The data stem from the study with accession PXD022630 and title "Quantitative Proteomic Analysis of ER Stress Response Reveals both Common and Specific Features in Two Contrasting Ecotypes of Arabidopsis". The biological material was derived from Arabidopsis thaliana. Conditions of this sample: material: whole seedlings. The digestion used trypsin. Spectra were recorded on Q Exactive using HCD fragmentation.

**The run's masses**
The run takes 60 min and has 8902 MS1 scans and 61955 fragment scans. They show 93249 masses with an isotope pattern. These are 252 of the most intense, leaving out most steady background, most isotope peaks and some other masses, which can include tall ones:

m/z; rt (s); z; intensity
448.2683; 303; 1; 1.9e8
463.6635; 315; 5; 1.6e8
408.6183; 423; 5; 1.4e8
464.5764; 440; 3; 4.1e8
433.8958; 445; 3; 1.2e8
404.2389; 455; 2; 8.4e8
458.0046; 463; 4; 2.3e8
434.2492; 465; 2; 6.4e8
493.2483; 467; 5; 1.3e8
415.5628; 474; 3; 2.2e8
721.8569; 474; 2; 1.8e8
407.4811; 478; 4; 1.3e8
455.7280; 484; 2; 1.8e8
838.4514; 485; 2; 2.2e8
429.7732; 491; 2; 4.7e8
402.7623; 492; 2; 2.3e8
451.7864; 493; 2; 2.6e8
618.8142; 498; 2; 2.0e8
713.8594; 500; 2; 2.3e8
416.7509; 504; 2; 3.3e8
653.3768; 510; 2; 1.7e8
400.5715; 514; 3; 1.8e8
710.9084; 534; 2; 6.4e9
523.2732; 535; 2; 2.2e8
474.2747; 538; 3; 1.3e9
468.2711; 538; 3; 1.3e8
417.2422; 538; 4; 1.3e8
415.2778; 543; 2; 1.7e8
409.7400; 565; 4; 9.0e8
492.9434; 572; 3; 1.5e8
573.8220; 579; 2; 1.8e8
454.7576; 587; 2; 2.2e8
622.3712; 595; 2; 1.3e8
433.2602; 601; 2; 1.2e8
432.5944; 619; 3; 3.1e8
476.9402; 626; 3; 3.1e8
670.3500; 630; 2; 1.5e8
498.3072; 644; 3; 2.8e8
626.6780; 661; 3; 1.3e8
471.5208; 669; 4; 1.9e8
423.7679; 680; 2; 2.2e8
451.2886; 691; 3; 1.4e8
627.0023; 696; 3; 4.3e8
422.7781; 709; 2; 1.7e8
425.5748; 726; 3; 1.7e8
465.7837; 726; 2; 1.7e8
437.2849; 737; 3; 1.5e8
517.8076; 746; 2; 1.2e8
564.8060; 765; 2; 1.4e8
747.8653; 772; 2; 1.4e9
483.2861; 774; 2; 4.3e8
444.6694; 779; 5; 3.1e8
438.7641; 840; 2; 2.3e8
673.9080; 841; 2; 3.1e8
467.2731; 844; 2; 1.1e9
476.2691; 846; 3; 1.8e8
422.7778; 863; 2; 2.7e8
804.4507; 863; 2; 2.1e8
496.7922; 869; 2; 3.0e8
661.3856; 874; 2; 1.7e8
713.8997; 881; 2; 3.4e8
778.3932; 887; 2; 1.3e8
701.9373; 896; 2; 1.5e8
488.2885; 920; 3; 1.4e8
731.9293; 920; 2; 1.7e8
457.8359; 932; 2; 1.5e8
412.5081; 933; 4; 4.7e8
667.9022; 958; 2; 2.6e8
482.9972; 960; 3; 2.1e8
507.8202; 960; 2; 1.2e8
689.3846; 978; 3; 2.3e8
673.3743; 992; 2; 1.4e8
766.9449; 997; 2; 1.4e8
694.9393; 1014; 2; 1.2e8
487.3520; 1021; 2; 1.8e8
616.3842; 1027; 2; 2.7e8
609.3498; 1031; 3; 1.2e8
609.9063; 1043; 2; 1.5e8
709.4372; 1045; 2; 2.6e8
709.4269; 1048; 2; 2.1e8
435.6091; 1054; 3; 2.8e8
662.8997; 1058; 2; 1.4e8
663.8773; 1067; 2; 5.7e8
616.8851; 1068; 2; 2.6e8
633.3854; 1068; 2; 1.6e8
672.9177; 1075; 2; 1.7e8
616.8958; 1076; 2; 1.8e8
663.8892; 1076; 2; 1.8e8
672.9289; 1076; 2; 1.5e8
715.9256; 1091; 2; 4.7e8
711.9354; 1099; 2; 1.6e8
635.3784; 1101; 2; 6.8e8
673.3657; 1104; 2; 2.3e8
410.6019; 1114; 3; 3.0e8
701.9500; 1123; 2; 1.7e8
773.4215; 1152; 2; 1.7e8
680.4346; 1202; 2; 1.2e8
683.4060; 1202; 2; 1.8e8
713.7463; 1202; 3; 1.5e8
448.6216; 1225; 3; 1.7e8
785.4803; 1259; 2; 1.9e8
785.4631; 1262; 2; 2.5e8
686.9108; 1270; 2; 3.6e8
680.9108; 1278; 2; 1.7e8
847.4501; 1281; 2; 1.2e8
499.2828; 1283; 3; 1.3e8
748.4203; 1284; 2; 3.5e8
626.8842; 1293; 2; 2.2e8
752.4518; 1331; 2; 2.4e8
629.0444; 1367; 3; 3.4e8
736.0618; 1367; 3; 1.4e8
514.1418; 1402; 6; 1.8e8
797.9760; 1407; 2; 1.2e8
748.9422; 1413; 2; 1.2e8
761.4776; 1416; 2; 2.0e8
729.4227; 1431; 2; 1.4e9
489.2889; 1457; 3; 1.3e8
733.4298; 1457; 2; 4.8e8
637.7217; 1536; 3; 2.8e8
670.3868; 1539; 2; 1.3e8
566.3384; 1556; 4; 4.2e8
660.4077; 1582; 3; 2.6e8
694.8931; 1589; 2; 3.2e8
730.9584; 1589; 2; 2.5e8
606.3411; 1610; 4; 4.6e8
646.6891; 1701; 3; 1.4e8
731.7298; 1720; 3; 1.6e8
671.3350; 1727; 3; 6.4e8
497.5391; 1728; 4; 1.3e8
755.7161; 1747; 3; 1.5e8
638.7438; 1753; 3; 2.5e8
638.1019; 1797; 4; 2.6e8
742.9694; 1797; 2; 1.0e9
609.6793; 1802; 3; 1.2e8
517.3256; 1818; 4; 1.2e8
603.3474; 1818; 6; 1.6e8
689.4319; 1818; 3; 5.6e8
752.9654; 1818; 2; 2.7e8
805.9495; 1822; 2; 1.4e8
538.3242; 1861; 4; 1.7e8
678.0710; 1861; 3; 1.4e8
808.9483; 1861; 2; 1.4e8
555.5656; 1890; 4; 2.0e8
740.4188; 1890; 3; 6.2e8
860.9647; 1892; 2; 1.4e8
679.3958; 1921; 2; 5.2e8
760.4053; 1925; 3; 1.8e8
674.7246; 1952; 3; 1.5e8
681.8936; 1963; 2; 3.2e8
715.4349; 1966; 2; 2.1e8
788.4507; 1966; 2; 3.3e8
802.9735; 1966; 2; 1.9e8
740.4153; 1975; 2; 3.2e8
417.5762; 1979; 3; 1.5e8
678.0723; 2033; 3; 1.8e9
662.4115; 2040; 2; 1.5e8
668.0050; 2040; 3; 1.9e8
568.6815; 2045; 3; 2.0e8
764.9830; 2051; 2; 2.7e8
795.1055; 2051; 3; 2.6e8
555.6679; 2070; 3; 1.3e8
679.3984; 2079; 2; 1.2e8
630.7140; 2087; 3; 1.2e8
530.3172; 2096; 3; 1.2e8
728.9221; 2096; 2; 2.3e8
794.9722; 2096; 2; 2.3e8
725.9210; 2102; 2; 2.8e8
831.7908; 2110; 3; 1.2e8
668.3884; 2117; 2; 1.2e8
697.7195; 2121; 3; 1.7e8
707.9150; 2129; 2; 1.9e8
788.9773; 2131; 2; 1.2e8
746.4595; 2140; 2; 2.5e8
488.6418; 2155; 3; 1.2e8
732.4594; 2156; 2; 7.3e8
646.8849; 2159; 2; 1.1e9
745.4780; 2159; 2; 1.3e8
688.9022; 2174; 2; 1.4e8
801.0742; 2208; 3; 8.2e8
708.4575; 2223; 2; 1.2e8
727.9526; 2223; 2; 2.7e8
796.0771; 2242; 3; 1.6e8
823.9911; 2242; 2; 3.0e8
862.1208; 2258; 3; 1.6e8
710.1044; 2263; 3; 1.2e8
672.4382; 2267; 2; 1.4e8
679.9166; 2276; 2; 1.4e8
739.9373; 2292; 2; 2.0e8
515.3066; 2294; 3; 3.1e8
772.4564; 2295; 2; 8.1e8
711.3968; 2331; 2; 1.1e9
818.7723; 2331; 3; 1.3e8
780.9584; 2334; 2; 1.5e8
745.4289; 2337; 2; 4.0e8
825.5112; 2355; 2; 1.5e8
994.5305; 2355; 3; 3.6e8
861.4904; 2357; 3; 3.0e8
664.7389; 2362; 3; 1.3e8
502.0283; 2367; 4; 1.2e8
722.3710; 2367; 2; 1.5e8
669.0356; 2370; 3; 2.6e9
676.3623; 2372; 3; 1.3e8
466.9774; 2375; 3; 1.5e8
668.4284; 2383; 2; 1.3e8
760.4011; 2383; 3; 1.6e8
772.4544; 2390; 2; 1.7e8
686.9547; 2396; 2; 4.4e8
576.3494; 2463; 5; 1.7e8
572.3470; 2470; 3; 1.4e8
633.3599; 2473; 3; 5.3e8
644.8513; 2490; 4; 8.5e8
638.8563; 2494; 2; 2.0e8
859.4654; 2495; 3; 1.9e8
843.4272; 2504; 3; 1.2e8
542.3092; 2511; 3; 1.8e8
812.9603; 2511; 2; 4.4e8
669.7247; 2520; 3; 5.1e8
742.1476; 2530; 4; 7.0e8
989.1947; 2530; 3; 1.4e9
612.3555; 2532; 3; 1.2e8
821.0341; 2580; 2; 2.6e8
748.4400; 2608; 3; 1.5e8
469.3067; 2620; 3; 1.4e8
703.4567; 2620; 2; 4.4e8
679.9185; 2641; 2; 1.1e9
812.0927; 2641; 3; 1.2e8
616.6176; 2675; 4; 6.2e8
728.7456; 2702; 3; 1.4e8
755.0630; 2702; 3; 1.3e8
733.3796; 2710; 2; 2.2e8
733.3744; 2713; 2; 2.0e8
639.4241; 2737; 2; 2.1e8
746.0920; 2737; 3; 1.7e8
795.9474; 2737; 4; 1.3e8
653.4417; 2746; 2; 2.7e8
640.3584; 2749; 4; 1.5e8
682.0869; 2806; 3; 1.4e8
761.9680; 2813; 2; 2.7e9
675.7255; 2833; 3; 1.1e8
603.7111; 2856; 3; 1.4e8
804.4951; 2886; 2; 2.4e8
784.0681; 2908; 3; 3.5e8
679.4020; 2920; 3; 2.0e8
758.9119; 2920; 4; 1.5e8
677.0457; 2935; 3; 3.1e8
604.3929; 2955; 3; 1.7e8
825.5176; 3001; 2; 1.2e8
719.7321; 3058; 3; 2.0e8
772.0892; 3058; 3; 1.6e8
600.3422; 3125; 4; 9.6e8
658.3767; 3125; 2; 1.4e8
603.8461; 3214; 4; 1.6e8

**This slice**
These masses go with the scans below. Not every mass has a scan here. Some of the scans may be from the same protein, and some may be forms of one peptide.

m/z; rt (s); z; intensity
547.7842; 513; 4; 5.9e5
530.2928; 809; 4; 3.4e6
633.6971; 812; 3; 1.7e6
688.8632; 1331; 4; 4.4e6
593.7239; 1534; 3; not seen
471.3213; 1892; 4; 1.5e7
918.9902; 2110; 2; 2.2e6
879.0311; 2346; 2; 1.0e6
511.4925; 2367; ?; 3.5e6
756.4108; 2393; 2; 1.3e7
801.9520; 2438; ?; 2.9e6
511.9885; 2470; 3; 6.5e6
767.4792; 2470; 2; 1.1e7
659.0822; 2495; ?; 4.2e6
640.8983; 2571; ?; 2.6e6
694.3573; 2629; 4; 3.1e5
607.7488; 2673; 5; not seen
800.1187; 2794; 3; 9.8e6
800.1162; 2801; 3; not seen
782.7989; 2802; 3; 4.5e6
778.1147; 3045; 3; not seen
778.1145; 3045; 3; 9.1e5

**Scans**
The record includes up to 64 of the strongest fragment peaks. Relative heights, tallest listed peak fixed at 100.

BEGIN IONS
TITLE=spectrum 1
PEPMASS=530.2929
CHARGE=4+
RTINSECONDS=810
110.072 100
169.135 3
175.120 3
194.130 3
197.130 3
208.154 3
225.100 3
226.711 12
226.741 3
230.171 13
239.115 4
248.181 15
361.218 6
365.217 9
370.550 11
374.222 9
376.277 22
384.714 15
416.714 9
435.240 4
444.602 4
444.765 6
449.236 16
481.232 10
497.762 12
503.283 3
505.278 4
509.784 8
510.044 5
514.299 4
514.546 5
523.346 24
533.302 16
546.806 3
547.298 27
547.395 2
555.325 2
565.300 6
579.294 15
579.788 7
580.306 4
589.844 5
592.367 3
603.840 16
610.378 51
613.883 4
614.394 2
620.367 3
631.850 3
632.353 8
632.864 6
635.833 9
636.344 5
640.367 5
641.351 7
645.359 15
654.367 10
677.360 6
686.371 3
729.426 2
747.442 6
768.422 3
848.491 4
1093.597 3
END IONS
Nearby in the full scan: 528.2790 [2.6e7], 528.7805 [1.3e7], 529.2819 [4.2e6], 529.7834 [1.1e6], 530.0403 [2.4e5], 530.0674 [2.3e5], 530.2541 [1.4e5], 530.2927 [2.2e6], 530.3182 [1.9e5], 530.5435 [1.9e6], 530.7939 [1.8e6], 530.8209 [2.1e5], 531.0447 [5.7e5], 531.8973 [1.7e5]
Ion assignments:
imm H: 110.07
int PV-CO: 169.14
int PV: 197.13
int HS: 225.10
cleaved tag: 230.17
int TH: 239.12
y4-H2O(2+): 365.22
y4(2+): 374.22
y1: 376.28
b5(2+): 416.71
b6(2+): 481.23
parent-CH4SO(4+): 514.30
parent-CH4SO(4+)+i: 514.55
y2: 523.35
b2: 533.30
b8(2+): 579.29
b8(2+)+i: 579.79
y3-H2O: 592.37
y3: 610.38
b9(2+): 635.83
b9(2+)+i: 636.34
b10-H2O(2+): 677.36
b10(2+): 686.37
y4-H2O: 729.43
y4: 747.44
b5-CH4SO: 768.42
y5: 848.49
b8-CH4SO: 1093.60
Peptide: (tmt)-M(ox)RPSDEPVLTHSFK(tmt)
ID confidence: fairly high, 90%
Close rivals: -
Source protein: Patellin-3 (PATL3, Q56Z59)

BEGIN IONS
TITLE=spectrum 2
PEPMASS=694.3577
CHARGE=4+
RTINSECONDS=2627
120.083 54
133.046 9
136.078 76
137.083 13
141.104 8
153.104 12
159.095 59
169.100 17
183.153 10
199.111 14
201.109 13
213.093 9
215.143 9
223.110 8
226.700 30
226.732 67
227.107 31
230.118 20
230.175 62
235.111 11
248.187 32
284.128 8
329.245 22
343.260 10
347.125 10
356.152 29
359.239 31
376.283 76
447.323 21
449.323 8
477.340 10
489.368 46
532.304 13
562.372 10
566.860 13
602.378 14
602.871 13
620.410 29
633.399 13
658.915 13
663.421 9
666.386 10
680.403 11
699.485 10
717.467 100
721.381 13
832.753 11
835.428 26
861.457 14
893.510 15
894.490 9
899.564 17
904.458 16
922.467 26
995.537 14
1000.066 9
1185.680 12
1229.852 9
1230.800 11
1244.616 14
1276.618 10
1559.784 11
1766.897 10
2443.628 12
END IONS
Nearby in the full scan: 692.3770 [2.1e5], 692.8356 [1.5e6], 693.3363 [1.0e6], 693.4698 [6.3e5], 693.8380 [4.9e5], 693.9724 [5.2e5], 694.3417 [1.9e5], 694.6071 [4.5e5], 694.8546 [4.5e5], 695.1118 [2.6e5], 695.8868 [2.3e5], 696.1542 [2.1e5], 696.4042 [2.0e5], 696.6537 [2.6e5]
Ion assignments:
imm C(cam): 133.05
imm Y: 136.08
imm Y+i: 137.08
imm W: 159.10
cleaved tag: 230.18
b1: 329.25
int PEE: 356.15
y4(2+): 359.24
y1: 376.28
y2: 489.37
y3: 620.41
y4: 717.47
b5: 721.38
b7: 835.43
b8-H2O: 904.46
b8: 922.47
Peptide: (tmt)-VYGGDGGSYSAWC(cam)PEELPMLK(tmt)
ID confidence: fairly high, 90%
Close rivals: -
Source protein: hypothetical protein (AT9943_LOCUS613, A0A7G2DV64)

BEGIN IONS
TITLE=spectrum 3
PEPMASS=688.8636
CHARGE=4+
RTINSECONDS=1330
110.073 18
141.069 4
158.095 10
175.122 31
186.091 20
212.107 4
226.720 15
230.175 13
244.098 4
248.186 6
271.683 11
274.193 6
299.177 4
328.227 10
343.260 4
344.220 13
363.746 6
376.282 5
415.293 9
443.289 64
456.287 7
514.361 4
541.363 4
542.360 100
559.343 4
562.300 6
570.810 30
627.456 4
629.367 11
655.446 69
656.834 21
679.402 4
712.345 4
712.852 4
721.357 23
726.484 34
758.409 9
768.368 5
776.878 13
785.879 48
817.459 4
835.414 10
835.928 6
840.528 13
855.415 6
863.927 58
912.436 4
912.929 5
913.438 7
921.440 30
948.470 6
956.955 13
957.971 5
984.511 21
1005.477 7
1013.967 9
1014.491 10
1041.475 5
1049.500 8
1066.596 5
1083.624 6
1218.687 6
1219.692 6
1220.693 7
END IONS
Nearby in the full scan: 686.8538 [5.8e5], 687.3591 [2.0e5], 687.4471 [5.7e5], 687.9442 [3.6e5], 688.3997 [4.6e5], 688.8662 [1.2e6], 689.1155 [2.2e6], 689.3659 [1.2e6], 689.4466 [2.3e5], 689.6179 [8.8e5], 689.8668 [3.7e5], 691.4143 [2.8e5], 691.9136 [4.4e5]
Ion assignments:
imm H: 110.07
y1-NH3: 158.10
y1: 175.12
int AN: 186.09
cleaved tag: 230.18
int ADG: 244.10
int IAN: 299.18
b1: 344.22
a2: 415.29
b2: 443.29
a3: 514.36
b3: 542.36
y9-NH3(2+): 562.30
y9(2+): 570.81
a4: 627.46
y5: 629.37
b4: 655.45
y11(2+): 656.83
y12-H2O(2+): 712.35
y12-H2O(2+)+i: 712.85
y12(2+): 721.36
b5: 726.48
y6: 758.41
y13-H2O(2+): 776.88
y13(2+): 785.88
y14(2+): 835.41
y14(2+)+i: 835.93
b6: 840.53
y15-NH3(2+): 855.42
y15(2+): 863.93
y16-H2O(2+): 912.44
y16-NH3(2+): 912.93
y16-NH3(2+)+i: 913.44
y16(2+): 921.44
y17(2+): 956.96
y8: 984.51
y18-NH3(2+): 1005.48
y19(2+): 1049.50
b9-NH3: 1066.60
b9: 1083.62
Peptide: (tmt)-NVVIANADGVEEGDRPEEGFHIR
ID confidence: high, 99%
Close rivals: -
Source protein: Glucose-1-phosphate adenylyltransferase large subunit 2, chloroplastic (APL2, P55230)

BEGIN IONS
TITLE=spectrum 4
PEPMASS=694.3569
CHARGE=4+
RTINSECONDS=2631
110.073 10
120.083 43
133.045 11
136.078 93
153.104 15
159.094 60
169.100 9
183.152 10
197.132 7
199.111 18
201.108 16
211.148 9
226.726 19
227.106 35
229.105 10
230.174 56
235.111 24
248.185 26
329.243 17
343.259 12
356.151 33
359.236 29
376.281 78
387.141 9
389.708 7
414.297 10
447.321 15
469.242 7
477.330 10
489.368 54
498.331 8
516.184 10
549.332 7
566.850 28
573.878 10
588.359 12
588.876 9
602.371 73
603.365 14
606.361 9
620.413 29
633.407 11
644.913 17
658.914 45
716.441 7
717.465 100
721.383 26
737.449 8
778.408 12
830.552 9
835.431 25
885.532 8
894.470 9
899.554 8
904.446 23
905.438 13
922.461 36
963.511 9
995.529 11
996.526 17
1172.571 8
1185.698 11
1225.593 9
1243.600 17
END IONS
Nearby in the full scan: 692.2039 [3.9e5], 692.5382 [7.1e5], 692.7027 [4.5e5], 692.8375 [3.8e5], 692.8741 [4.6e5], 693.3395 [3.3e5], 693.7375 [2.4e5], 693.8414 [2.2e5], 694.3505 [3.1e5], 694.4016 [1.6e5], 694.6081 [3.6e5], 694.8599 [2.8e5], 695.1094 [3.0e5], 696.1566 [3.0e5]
The same precursor as scan 2 and at about the same time. Recurring here: that scan's b5, b7, b8, y1, y2, y3, y4 and y4(2+).
Ion assignments:
imm C(cam): 133.05
imm Y: 136.08
imm W: 159.09
int LP-CO: 183.15
int PE-CO: 199.11
int PM-CO: 201.11
int LP: 211.15
int PE: 227.11
int PM: 229.11
cleaved tag: 230.17
b1: 329.24
int PEE: 356.15
y4(2+): 359.24
y1: 376.28
int C(cam)PE: 387.14
int PEEL: 469.24
y2: 489.37
int C(cam)PEE: 516.18
b3: 549.33
b4: 606.36
y3: 620.41
y4: 717.47
b5: 721.38
b6: 778.41
y5: 830.55
b7: 835.43
a8: 894.47
b8-H2O: 904.45
b8-H2O+i: 905.44
b8: 922.46
b10: 1172.57
y8: 1185.70
b11-H2O: 1225.59
b11: 1243.60
Peptide: (tmt)-VYGGDGGSYSAWC(cam)PEELPMLK(tmt)
ID confidence: high, 99%
Close rivals: -
Source protein: hypothetical protein (AT9943_LOCUS613, A0A7G2DV64)

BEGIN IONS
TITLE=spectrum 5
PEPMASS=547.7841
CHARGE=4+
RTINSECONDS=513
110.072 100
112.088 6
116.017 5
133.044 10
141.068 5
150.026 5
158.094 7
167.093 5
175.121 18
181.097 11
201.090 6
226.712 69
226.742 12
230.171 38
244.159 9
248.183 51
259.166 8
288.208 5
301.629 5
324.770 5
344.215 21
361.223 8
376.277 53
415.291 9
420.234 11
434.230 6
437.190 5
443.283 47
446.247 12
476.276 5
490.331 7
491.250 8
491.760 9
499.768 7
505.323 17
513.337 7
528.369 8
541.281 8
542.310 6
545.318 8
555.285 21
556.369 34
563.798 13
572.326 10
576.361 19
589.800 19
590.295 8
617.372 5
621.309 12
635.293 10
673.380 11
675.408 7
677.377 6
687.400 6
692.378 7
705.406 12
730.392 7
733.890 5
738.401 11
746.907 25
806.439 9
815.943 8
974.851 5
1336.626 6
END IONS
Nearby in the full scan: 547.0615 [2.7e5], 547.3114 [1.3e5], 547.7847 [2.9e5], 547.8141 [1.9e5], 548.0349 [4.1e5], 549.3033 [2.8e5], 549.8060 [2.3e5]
Ion assignments:
imm H: 110.07
imm C(cam): 133.04
cleaved tag: 230.17
y2-H2O(2+): 244.16
y1: 376.28
b6(2+): 434.23
int QGHN: 437.19
b2: 446.25
b7(2+): 491.25
b7(2+)+i: 491.76
y2: 505.32
b3: 545.32
b8(2+): 555.29
y3: 576.36
b9(2+): 635.29
b4: 673.38
y4-H2O: 687.40
y4: 705.41
b5: 730.39
y5: 806.44
Peptide: (tmt)-DTVQGHNQC(cam)ITEAEK(tmt)
ID confidence: fairly high, 90%
Close rivals: -
Source protein: U1-type domain-containing protein (Q8LFS1)

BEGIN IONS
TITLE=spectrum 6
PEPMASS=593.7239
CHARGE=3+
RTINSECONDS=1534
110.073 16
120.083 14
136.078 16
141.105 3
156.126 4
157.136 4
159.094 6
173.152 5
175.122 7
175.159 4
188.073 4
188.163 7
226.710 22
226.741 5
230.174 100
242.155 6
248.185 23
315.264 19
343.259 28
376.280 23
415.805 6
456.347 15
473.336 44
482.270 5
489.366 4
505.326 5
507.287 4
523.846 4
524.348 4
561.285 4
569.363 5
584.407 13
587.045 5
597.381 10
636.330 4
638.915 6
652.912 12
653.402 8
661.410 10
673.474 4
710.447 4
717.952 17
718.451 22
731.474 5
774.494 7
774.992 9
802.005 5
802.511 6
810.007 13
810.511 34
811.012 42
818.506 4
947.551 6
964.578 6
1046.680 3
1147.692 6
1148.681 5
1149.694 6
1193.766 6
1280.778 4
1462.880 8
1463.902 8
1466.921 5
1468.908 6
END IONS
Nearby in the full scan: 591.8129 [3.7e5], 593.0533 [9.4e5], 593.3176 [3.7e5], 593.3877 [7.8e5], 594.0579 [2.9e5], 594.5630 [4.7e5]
Ion assignments:
imm F: 120.08
cleaved tag: 230.17
a1: 315.26
b1: 343.26
y1: 376.28
y3(2+): 415.81
b2: 456.35
y2: 473.34
y5(2+): 523.85
y5(2+)+i: 524.35
b3: 584.41
parent-H2O(3+): 587.05
y6(2+): 597.38
b7(2+): 652.91
y7(2+): 661.41
y8(2+): 717.95
y8(2+)+i: 718.45
b4: 731.47
b5: 818.51
b6: 947.55
y5: 1046.68
y6: 1193.77
Peptide: (tmt)-IIQFSEK(tmt)PK(tmt) with an M+2 precursor
ID confidence: high, 99%
Close rivals: -
Source protein: Glucose-1-phosphate adenylyltransferase large subunit 2, chloroplastic (APL2, P55230)

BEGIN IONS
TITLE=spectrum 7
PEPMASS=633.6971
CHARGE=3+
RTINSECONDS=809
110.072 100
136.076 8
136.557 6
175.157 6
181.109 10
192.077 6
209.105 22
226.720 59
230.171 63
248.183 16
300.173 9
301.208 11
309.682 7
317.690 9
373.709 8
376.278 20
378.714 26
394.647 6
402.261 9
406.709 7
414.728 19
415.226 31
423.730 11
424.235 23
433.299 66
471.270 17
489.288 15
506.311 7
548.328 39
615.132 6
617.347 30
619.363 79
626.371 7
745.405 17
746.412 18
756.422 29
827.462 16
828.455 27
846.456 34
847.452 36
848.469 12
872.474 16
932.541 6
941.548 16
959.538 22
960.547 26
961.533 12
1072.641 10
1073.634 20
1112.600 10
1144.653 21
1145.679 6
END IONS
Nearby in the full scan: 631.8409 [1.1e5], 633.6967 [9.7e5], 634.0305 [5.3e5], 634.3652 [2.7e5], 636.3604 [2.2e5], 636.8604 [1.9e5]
Ion assignments:
imm H: 110.07
int AH-CO: 181.11
int AH: 209.11
cleaved tag: 230.17
b1: 301.21
y1: 376.28
y5(2+): 378.71
b2: 402.26
y2: 433.30
b3: 489.29
y3: 548.33
b4: 617.35
y4: 619.36
b5: 745.41
y5: 756.42
y6: 827.46
b6-H2O: 828.46
b6: 846.46
b6+i: 847.45
b6+2i: 848.47
b7: 959.54
b7+i: 960.55
Peptide: (tmt)-ATSQQTLLAHADGK(tmt)
ID confidence: fairly high, 90%
Close rivals: -
Source protein: U1-type domain-containing protein (Q8LFS1)

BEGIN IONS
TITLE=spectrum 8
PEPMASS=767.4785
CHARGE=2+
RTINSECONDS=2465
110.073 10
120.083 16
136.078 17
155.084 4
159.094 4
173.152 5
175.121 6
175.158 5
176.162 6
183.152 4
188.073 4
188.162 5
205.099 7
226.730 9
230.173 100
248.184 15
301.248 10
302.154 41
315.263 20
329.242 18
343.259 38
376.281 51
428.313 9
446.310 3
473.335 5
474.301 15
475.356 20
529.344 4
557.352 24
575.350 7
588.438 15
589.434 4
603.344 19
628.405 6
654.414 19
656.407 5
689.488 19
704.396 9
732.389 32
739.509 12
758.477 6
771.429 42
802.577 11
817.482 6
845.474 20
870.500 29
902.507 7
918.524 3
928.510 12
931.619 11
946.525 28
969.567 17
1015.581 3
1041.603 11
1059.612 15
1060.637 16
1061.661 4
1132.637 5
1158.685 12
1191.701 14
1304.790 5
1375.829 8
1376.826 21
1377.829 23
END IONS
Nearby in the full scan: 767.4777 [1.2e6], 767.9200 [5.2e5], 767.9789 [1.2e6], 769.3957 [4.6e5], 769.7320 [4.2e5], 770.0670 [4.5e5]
Ion assignments:
cleaved tag: 230.17
a1: 315.26
b1: 343.26
y1: 376.28
a2: 446.31
b2: 474.30
y2: 475.36
a3: 575.35
y3: 588.44
y3+i: 589.43
b3: 603.34
y4: 689.49
a4: 704.40
b4: 732.39
parent-H2O(2+): 758.48
y5: 802.58
a5: 817.48
b5: 845.47
a6: 918.52
b6-H2O: 928.51
y6: 931.62
b6: 946.53
b7-H2O: 1041.60
b7: 1059.61
b8: 1158.69
y8: 1191.70
Peptide: (tmt)-LMEELTLVK(tmt)
ID confidence: high, 99%
Close rivals: -
Source protein: UDP-glycosyltransferase 73B1 (UGT73B1, Q8VZE9)

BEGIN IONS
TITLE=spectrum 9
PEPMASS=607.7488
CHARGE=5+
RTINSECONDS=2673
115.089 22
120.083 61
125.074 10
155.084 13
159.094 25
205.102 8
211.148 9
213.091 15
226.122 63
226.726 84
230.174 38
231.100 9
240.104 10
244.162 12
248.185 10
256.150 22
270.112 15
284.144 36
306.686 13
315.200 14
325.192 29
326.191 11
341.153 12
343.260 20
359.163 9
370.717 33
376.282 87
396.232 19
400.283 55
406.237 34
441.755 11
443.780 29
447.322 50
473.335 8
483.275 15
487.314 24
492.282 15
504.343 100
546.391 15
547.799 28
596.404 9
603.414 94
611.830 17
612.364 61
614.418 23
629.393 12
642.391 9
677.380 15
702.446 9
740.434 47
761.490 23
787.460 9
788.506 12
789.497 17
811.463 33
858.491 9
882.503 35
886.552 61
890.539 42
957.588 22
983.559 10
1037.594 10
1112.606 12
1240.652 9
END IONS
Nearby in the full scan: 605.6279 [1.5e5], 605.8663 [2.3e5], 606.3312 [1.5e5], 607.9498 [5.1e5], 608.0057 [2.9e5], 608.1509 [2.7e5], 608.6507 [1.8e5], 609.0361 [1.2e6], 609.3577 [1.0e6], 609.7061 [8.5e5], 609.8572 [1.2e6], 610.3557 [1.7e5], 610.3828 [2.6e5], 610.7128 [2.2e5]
Ion assignments:
int GP: 155.08
imm W: 159.09
int PD: 213.09
int PQ: 226.12
cleaved tag: 230.17
int TE: 231.10
y2-NH3(2+): 244.16
int PW-CO: 256.15
int GPD: 270.11
int PW: 284.14
int PQV: 325.19
int PQV+i: 326.19
int PDQ: 341.15
b1: 343.26
int TEQ: 359.16
y1: 376.28
int PQVA: 396.23
b2: 400.28
y5(2+): 443.78
y2-NH3: 487.31
y2: 504.34
y3: 603.41
b4: 612.36
b5: 740.43
y4: 789.50
b6: 811.46
b7: 882.50
y5: 886.55
y6: 957.59
b8: 983.56
b9: 1112.61
b10: 1240.65
Peptide: (tmt)-LGPDQAATEQLLATDPQVAPWVQK(tmt)
ID confidence: high, 99%
Close rivals: -
Source protein: Thylakoid lumenal 29 kDa protein, chloroplastic (TL29, P82281)

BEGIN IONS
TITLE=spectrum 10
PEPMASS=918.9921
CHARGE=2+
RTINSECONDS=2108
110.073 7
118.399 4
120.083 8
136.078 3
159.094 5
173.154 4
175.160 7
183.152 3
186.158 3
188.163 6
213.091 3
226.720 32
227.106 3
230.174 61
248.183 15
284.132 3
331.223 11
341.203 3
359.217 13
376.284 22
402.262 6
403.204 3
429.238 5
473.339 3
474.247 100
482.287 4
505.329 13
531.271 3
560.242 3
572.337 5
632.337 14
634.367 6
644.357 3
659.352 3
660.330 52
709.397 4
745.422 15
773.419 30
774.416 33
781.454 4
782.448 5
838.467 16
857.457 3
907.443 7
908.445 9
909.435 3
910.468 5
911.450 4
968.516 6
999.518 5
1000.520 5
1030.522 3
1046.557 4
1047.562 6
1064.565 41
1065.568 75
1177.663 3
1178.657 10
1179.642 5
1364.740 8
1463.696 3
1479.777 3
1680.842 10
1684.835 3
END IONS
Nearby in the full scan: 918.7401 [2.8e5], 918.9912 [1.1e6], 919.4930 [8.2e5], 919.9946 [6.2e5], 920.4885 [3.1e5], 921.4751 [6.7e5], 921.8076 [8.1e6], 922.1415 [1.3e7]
Ion assignments:
imm F: 120.08
imm W: 159.09
int PE: 227.11
cleaved tag: 230.17
int PEG: 284.13
a1: 331.22
b1: 359.22
y1: 376.28
b2: 474.25
y2: 505.33
int PEGFE: 560.24
a3: 632.34
y3: 634.37
b3: 660.33
a4: 745.42
b4: 773.42
y4: 781.45
y5: 838.47
parent-NH3(2+): 910.47
b6: 999.52
b6+i: 1000.52
y7-H2O: 1046.56
y7: 1064.57
y8: 1177.66
Peptide: (tmt)-EDWLPEGFEEK(tmt)
ID confidence: high, 99%
Close rivals: -
Source protein: UDP-glycosyltransferase 73B1 (UGT73B1, Q8VZE9)

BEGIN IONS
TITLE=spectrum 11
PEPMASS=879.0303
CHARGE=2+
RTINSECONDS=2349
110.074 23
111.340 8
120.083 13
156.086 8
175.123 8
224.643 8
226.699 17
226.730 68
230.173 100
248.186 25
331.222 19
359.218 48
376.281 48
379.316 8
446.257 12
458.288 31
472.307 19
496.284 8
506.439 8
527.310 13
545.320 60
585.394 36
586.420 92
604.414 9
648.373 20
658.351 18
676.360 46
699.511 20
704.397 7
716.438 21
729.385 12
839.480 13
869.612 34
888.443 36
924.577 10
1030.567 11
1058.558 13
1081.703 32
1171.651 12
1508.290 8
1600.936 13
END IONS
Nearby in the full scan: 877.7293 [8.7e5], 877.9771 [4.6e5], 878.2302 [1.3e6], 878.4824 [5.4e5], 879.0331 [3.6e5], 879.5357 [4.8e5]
Ion assignments:
cleaved tag: 230.17
a1: 331.22
b1: 359.22
y1: 376.28
b2: 458.29
int PN(deam)GLL: 496.28
b3-H2O: 527.31
b3: 545.32
y3: 586.42
a4: 648.37
b4-H2O: 658.35
b4: 676.36
y4: 699.51
y6: 869.61
b6: 888.44
a8: 1030.57
b8: 1058.56
y8: 1081.70
b9: 1171.65
Peptide: (tmt)-EVSMPN(deam)GLLPLK(tmt)
ID confidence: high, 99%
Close rivals: -
Source protein: hypothetical protein (At1g56580, A0A178WAJ6)

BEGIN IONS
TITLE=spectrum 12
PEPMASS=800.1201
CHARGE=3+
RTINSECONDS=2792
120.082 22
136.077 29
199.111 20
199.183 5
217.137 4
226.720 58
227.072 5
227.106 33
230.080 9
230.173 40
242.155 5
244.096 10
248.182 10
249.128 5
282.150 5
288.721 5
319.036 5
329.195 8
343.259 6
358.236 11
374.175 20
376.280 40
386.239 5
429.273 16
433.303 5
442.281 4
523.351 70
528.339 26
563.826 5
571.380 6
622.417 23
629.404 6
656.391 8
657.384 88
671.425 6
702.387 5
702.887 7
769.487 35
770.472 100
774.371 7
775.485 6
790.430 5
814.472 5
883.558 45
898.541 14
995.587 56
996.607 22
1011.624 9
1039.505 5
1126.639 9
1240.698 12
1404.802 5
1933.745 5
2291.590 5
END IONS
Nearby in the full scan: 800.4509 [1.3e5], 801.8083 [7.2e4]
Ion assignments:
imm F: 120.08
imm Y: 136.08
int PE-CO: 199.11
int PE: 227.11
int DN: 230.08
cleaved tag: 230.17
int LQ: 242.16
int QD: 244.10
b1: 358.24
int PEF: 374.18
y1: 376.28
b2: 429.27
y2: 523.35
b3: 528.34
y3: 622.42
b4: 657.38
y4: 769.49
b5: 770.47
b6: 883.56
y5: 898.54
y6: 995.59
b7: 1011.62
b8: 1126.64
b9: 1240.70
Peptide: (tmt)-QAVELLQDNYPEFVFK(tmt)
ID confidence: high, 99%
Close rivals: -
Source protein: Patellin-3 (PATL3, Q56Z59)

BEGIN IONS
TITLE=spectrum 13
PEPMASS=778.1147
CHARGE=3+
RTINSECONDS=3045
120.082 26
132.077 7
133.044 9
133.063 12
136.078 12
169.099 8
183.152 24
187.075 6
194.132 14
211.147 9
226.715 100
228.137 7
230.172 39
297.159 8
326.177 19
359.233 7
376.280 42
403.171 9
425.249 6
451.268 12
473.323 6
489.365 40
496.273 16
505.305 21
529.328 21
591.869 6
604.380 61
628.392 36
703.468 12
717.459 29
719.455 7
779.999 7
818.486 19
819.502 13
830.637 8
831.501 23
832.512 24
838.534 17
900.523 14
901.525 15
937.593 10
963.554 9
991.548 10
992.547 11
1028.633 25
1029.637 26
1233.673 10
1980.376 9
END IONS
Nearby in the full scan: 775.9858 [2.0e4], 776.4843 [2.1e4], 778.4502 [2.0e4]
Ion assignments:
imm F: 120.08
imm C(cam): 133.04
cleaved tag: 230.17
int PLD: 326.18
y1: 376.28
int C(cam)LE: 403.17
int PLDV: 425.25
y2: 489.37
b3: 505.31
b4: 604.38
y4: 703.47
b5: 717.46
y5: 818.49
y5+i: 819.50
b6: 831.50
b6+i: 832.51
a7: 963.55
b7: 991.55
b7+i: 992.55
y7: 1028.63
y7+i: 1029.64
b9: 1233.67
Peptide: (tmt)-AGFVLNC(cam)LEAPLDVDIK(tmt)
ID confidence: high, 99%
Close rivals: -
Source protein: hypothetical protein (AT9943_LOCUS613, A0A7G2DV64)

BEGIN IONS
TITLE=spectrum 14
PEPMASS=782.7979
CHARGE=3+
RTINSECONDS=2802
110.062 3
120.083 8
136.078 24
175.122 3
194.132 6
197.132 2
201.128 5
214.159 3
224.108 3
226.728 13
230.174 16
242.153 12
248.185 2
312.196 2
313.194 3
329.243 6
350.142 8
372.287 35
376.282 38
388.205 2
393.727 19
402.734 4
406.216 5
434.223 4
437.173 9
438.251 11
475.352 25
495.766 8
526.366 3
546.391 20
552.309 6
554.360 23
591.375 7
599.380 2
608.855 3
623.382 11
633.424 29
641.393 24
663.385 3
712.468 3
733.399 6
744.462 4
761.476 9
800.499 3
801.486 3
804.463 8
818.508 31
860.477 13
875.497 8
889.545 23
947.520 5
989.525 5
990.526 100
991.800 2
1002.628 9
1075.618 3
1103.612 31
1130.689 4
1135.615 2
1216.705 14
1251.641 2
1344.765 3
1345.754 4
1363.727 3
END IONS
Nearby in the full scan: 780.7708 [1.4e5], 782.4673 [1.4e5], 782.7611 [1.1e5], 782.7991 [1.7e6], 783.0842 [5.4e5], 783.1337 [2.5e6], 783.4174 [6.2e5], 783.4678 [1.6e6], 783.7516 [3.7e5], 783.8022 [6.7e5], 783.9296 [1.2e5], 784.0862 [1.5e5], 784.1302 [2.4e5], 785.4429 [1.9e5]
Ion assignments:
imm Y: 136.08
int IS: 201.13
int IQ-CO: 214.16
cleaved tag: 230.17
int IQ: 242.15
int QLA: 313.19
int YAD: 350.14
y1: 376.28
int SYAD: 437.17
y2: 475.35
a4: 526.37
y3: 546.39
b4: 554.36
b5-H2O: 623.38
y4: 633.42
b5: 641.39
y5-NH3: 744.46
y6-H2O: 800.50
y6-NH3: 801.49
b6: 804.46
y6: 818.51
b7: 875.50
y7: 889.55
b8: 990.53
y8: 1002.63
a9: 1075.62
b9: 1103.61
y9: 1130.69
b10: 1216.71
b11: 1344.77
b11+i: 1345.75
Peptide: (tmt)-GGPISYADIIQLAGQSAVK(tmt)
ID confidence: high, 99%
Close rivals: -
Source protein: Thylakoid lumenal 29 kDa protein, chloroplastic (TL29, P82281)

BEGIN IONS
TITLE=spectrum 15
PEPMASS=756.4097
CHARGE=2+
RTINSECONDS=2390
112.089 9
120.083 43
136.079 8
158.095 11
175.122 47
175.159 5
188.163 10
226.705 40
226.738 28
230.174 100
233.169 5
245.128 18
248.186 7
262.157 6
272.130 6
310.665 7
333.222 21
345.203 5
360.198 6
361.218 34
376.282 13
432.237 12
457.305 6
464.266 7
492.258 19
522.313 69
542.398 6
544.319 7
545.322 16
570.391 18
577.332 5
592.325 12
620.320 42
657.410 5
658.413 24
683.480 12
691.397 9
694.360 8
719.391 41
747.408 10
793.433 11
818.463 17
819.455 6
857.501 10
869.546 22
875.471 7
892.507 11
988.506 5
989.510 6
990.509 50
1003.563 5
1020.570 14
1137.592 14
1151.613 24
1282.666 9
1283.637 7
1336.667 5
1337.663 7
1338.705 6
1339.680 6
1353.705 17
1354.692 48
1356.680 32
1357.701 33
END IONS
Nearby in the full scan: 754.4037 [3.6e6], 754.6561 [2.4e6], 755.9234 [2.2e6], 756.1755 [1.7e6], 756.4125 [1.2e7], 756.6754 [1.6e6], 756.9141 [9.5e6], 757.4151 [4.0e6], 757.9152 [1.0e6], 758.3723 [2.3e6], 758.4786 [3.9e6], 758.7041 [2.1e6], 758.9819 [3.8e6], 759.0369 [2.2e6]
Ion assignments:
imm R-NH3: 112.09
imm F: 120.08
y1-NH3: 158.10
y1: 175.12
cleaved tag: 230.17
y2-NH3: 245.13
y2: 262.16
int VGD: 272.13
y5-NH3(2+): 310.67
a1: 333.22
b1: 361.22
a2: 464.27
b2: 492.26
y4: 522.31
a3: 592.33
b3: 620.32
a4: 691.40
y6: 694.36
b4: 719.39
parent-H2O(2+): 747.41
y7: 793.43
b5: 818.46
b5+i: 819.46
b6: 875.47
y8: 892.51
b7: 990.51
y9: 1020.57
b8: 1137.59
y10: 1151.61
Peptide: (tmt)-MMQVVGDFISR
ID confidence: high, 99%
Close rivals: -
Source protein: UDP-glycosyltransferase 73B1 (UGT73B1, Q8VZE9)

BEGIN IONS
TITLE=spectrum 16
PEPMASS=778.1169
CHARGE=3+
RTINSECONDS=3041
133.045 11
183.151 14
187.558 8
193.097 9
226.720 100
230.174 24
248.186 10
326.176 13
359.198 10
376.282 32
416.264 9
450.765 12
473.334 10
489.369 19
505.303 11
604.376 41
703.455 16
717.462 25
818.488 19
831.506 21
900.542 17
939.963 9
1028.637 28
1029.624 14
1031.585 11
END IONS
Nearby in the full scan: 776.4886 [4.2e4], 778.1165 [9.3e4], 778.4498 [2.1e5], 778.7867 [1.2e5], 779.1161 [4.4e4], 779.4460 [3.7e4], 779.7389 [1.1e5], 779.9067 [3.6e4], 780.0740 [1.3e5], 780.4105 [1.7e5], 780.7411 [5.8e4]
The same precursor as scan 13 and at about the same time. Recurring here: scan 13's b3, b4, b5, b6, y1, y2, y5 and y7.
Ion assignments:
imm C(cam): 133.05
cleaved tag: 230.17
int PLD: 326.18
y1: 376.28
y2: 489.37
b3: 505.30
b4: 604.38
b5: 717.46
y5: 818.49
b6: 831.51
y7: 1028.64
y7+i: 1029.62
Peptide: (tmt)-AGFVLNC(cam)LEAPLDVDIK(tmt)
ID confidence: high, 98%
Close rivals: -
Source protein: hypothetical protein (AT9943_LOCUS613, A0A7G2DV64)

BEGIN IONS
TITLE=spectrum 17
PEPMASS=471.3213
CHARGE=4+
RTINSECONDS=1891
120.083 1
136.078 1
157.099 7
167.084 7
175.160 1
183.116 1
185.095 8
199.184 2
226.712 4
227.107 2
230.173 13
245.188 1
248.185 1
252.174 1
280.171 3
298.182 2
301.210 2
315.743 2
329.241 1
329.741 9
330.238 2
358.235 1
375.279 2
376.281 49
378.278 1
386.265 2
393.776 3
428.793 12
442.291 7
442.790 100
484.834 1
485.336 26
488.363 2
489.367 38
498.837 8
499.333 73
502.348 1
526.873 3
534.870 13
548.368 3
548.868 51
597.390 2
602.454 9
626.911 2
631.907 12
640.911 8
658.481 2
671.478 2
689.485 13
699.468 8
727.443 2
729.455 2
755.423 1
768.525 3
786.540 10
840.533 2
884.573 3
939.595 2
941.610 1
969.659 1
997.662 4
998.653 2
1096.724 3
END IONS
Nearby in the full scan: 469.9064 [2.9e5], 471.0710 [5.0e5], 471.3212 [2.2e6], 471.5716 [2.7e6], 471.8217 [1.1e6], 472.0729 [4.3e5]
Ion assignments:
int PS-CO: 157.10
int PS-H2O: 167.08
int PS: 185.10
int PE: 227.11
cleaved tag: 230.17
y2(2+): 245.19
int PSL-H2O: 280.17
int PSL: 298.18
b1: 301.21
b2(2+): 329.74
b2(2+)+i: 330.24
y1: 376.28
y5(2+): 393.78
b4(2+): 442.79
y2: 489.37
b5(2+): 499.33
b6(2+): 548.87
b7(2+): 597.39
y3: 602.45
b8-H2O(2+): 631.91
b8(2+): 640.91
b2: 658.48
y4-H2O: 671.48
y4: 689.49
y5-H2O: 768.53
y5: 786.54
b4: 884.57
a5: 969.66
b5: 997.66
b5+i: 998.65
b6: 1096.72
Peptide: (tmt)-AK(tmt)PELVPSLLK(tmt)
ID confidence: low, 50%
Close rivals: (tmt)-AK(tmt)PEIVPSLLK(tmt) (low, 50%)
Source protein: Thylakoid lumenal 29 kDa protein, chloroplastic (TL29, P82281)

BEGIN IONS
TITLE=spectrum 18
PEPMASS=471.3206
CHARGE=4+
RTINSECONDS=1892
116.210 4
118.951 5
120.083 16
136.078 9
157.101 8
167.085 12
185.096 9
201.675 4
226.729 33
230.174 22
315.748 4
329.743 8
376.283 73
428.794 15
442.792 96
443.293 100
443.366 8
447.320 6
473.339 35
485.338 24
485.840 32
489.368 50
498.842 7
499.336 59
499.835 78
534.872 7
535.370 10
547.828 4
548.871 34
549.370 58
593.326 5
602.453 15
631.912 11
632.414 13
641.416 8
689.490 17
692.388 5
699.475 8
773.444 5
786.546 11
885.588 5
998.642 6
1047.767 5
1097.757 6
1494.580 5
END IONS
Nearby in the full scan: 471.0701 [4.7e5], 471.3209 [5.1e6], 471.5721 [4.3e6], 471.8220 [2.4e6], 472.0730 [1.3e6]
Ion assignments:
int PS-CO: 157.10
int PS-H2O: 167.09
int PS: 185.10
cleaved tag: 230.17
b2(2+): 329.74
y1: 376.28
b4(2+): 442.79
b4(2+)+i: 443.29
y2: 489.37
b5(2+): 499.34
b6(2+): 548.87
y3: 602.45
b8-H2O(2+): 631.91
b8-H2O(2+)+i: 632.41
y4: 689.49
y5: 786.55
Peptide: (tmt)-AK(tmt)PELVPSLLK(tmt)
ID confidence: low, 50%
Close rivals: (tmt)-AK(tmt)PEIVPSLLK(tmt) (low, 50%)
Source protein: Thylakoid lumenal 29 kDa protein, chloroplastic (TL29, P82281)

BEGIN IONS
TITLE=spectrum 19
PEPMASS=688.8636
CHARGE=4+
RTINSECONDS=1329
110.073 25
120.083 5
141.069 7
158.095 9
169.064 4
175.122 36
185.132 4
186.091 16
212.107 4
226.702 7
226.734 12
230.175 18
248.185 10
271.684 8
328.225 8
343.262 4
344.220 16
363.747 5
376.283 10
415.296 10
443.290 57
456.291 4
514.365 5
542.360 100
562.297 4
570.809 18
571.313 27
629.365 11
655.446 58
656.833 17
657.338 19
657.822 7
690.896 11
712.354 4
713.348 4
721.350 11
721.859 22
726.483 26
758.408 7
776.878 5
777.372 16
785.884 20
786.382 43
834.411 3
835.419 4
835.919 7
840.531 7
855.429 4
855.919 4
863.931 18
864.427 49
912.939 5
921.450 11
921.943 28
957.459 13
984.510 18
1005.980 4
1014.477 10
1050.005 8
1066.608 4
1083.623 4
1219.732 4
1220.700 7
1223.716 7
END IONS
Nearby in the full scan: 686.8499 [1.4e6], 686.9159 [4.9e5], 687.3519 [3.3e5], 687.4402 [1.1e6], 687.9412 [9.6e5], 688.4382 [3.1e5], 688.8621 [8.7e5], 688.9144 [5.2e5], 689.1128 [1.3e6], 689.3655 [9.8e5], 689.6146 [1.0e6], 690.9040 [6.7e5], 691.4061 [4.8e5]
Same precursor as scan 3 and at about the same time. The peaks in common include scan 3's y8, y9(2+), y11(2+), y12(2+), y13(2+), y14(2+), y15(2+) and y16(2+).
Ion assignments:
imm H: 110.07
imm F: 120.08
y1-NH3: 158.10
y1: 175.12
int IA: 185.13
int AN: 186.09
cleaved tag: 230.18
b1: 344.22
a2: 415.30
b2: 443.29
a3: 514.37
b3: 542.36
y9-NH3(2+): 562.30
y9(2+): 570.81
y5: 629.37
b4: 655.45
y11(2+): 656.83
y11(2+)+i: 657.34
y12-H2O(2+): 712.35
y12(2+): 721.35
b5: 726.48
y6: 758.41
y13-H2O(2+): 776.88
y13-NH3(2+): 777.37
y13(2+): 785.88
y14(2+): 835.42
y14(2+)+i: 835.92
b6: 840.53
y15(2+): 863.93
y16-NH3(2+): 912.94
y16(2+): 921.45
y8: 984.51
b9: 1083.62
Peptide: (tmt)-NVVIANADGVEEGDRPEEGFHIR
ID confidence: high, 99%
Close rivals: -
Source protein: Glucose-1-phosphate adenylyltransferase large subunit 2, chloroplastic (APL2, P55230)

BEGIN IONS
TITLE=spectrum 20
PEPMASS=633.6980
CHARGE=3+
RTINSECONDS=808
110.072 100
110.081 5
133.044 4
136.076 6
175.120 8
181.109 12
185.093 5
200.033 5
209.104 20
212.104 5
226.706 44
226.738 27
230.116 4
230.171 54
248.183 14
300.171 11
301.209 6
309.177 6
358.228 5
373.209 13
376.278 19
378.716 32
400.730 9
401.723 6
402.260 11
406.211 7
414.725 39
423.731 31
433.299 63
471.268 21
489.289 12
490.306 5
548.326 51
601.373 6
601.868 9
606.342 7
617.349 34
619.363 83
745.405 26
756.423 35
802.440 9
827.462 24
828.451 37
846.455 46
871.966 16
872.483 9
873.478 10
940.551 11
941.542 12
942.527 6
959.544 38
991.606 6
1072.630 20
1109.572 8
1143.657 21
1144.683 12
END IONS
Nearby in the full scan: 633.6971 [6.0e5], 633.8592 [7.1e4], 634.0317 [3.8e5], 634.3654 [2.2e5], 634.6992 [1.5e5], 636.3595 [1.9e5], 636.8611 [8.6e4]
The same precursor as scan 7 and at about the same time. The peaks in common include that scan's b7, y1, y2, y3, y4, y5, y5(2+) and y6.
Ion assignments:
imm H: 110.07
int AH-CO: 181.11
int AH: 209.10
int QT-H2O: 212.10
int QT: 230.12
cleaved tag: 230.17
b1: 301.21
y1: 376.28
y5(2+): 378.72
b2: 402.26
y2: 433.30
b3: 489.29
y3: 548.33
b4: 617.35
y4: 619.36
b5: 745.41
y5: 756.42
y6: 827.46
b6-H2O: 828.45
b6: 846.46
y7: 940.55
b7-H2O: 941.54
b7: 959.54
b8: 1072.63
b9: 1143.66
Peptide: (tmt)-ATSQQTLLAHADGK(tmt)
ID confidence: high, 99%
Close rivals: -
Source protein: U1-type domain-containing protein (Q8LFS1)

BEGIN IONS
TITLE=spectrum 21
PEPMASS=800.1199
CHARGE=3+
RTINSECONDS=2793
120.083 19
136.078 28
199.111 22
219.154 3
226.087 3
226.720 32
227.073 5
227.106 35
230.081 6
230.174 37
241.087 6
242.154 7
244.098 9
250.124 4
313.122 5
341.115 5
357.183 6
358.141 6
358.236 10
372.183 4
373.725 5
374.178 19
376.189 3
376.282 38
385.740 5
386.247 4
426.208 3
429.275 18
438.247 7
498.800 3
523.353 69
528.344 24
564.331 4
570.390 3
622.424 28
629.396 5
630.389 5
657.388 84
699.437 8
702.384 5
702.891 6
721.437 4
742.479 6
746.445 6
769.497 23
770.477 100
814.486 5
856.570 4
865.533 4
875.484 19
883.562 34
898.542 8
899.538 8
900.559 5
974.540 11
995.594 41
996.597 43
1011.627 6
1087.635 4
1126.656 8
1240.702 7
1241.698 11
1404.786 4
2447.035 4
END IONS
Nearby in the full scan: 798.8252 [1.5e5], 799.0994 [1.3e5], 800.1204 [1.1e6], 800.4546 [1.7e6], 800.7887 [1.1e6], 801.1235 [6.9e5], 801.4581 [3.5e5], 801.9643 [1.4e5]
Same precursor as scan 12 and at about the same time. Shared peaks include scan 12's b8, b9, y1, y2, y3, y4, y5 and y6.
Ion assignments:
imm F: 120.08
imm Y: 136.08
int PE-CO: 199.11
int PE: 227.11
int DN: 230.08
cleaved tag: 230.17
int LQ: 242.15
int QD: 244.10
int LQD: 357.18
int QDN: 358.14
b1: 358.24
int PEF: 374.18
int EFV: 376.19
y1: 376.28
b2: 429.28
y2: 523.35
b3: 528.34
y3: 622.42
a4: 629.40
b4: 657.39
a5: 742.48
y4: 769.50
b5: 770.48
b6: 883.56
y5: 898.54
y5+i: 899.54
y6: 995.59
y6+i: 996.60
b7: 1011.63
b8: 1126.66
b9: 1240.70
b9+i: 1241.70
Peptide: (tmt)-QAVELLQDNYPEFVFK(tmt)
ID confidence: high, 99%
Close rivals: -
Source protein: Patellin-3 (PATL3, Q56Z59)

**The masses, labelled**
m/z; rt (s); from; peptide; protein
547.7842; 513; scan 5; (tmt)-DTVQGHNQC(cam)ITEAEK(tmt); U1-type domain-containing protein (Q8LFS1)
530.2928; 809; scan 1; (tmt)-M(ox)RPSDEPVLTHSFK(tmt); PATL3
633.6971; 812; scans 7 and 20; (tmt)-ATSQQTLLAHADGK(tmt); U1-type domain-containing protein (Q8LFS1)
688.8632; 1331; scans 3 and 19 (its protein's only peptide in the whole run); (tmt)-NVVIANADGVEEGDRPEEGFHIR; APL2 (rests on one peptide)
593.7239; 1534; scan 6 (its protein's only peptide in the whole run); (tmt)-IIQFSEK(tmt)PK(tmt) with an M+2 precursor; APL2 (rests on one peptide)
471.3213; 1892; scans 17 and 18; (tmt)-AK(tmt)PELVPSLLK(tmt) (I or L uncertain); TL29
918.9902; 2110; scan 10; (tmt)-EDWLPEGFEEK(tmt); UGT73B1
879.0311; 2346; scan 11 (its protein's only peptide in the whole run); (tmt)-EVSMPN(deam)GLLPLK(tmt); hypothetical protein (A0A178WAJ6) (rests on one peptide)
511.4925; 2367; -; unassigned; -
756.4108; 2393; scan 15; (tmt)-MMQVVGDFISR; UGT73B1
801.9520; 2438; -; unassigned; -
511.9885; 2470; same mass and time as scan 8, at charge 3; (tmt)-LMEELTLVK(tmt); UGT73B1
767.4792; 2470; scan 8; (tmt)-LMEELTLVK(tmt); UGT73B1
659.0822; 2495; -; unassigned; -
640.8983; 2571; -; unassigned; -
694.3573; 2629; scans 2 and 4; (tmt)-VYGGDGGSYSAWC(cam)PEELPMLK(tmt); hypothetical protein (A0A7G2DV64)
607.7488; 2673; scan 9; (tmt)-LGPDQAATEQLLATDPQVAPWVQK(tmt); TL29
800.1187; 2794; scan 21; (tmt)-QAVELLQDNYPEFVFK(tmt); PATL3
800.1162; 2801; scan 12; (tmt)-QAVELLQDNYPEFVFK(tmt); PATL3
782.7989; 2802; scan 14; (tmt)-GGPISYADIIQLAGQSAVK(tmt); TL29
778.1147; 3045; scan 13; (tmt)-AGFVLNC(cam)LEAPLDVDIK(tmt); hypothetical protein (A0A7G2DV64)
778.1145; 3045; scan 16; (tmt)-AGFVLNC(cam)LEAPLDVDIK(tmt); hypothetical protein (A0A7G2DV64)

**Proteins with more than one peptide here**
- Scans 1, 12 and 21: 2 peptides of Patellin-3 (PATL3, Q56Z59). These scans cover residues 300-315 and 447-460 of its 490 residues.
- Scans 2, 4, 13 and 16: 2 peptides of hypothetical protein (AT9943_LOCUS613, A0A7G2DV64). These scans cover residues 13-33 and 186-202 of its 703 residues.
- Scans 3, 6 and 19: 2 peptides of Glucose-1-phosphate adenylyltransferase large subunit 2, chloroplastic (APL2, P55230). These scans cover residues 261-269 and 478-500 of its 518 residues.
- Scans 5, 7 and 20: 2 peptides of U1-type domain-containing protein (Q8LFS1). These scans cover residues 42-56 and 104-117 of its 275 residues.
- Scans 8, 10 and 15: 3 peptides of UDP-glycosyltransferase 73B1 (UGT73B1, Q8VZE9). These scans cover residues 334-344, 420-430 and 474-482 of its 488 residues.
- Scans 9, 14, 17 and 18: 3 peptides of Thylakoid lumenal 29 kDa protein, chloroplastic (TL29, P82281). These scans cover residues 108-118, 174-192 and 276-299 of its 349 residues.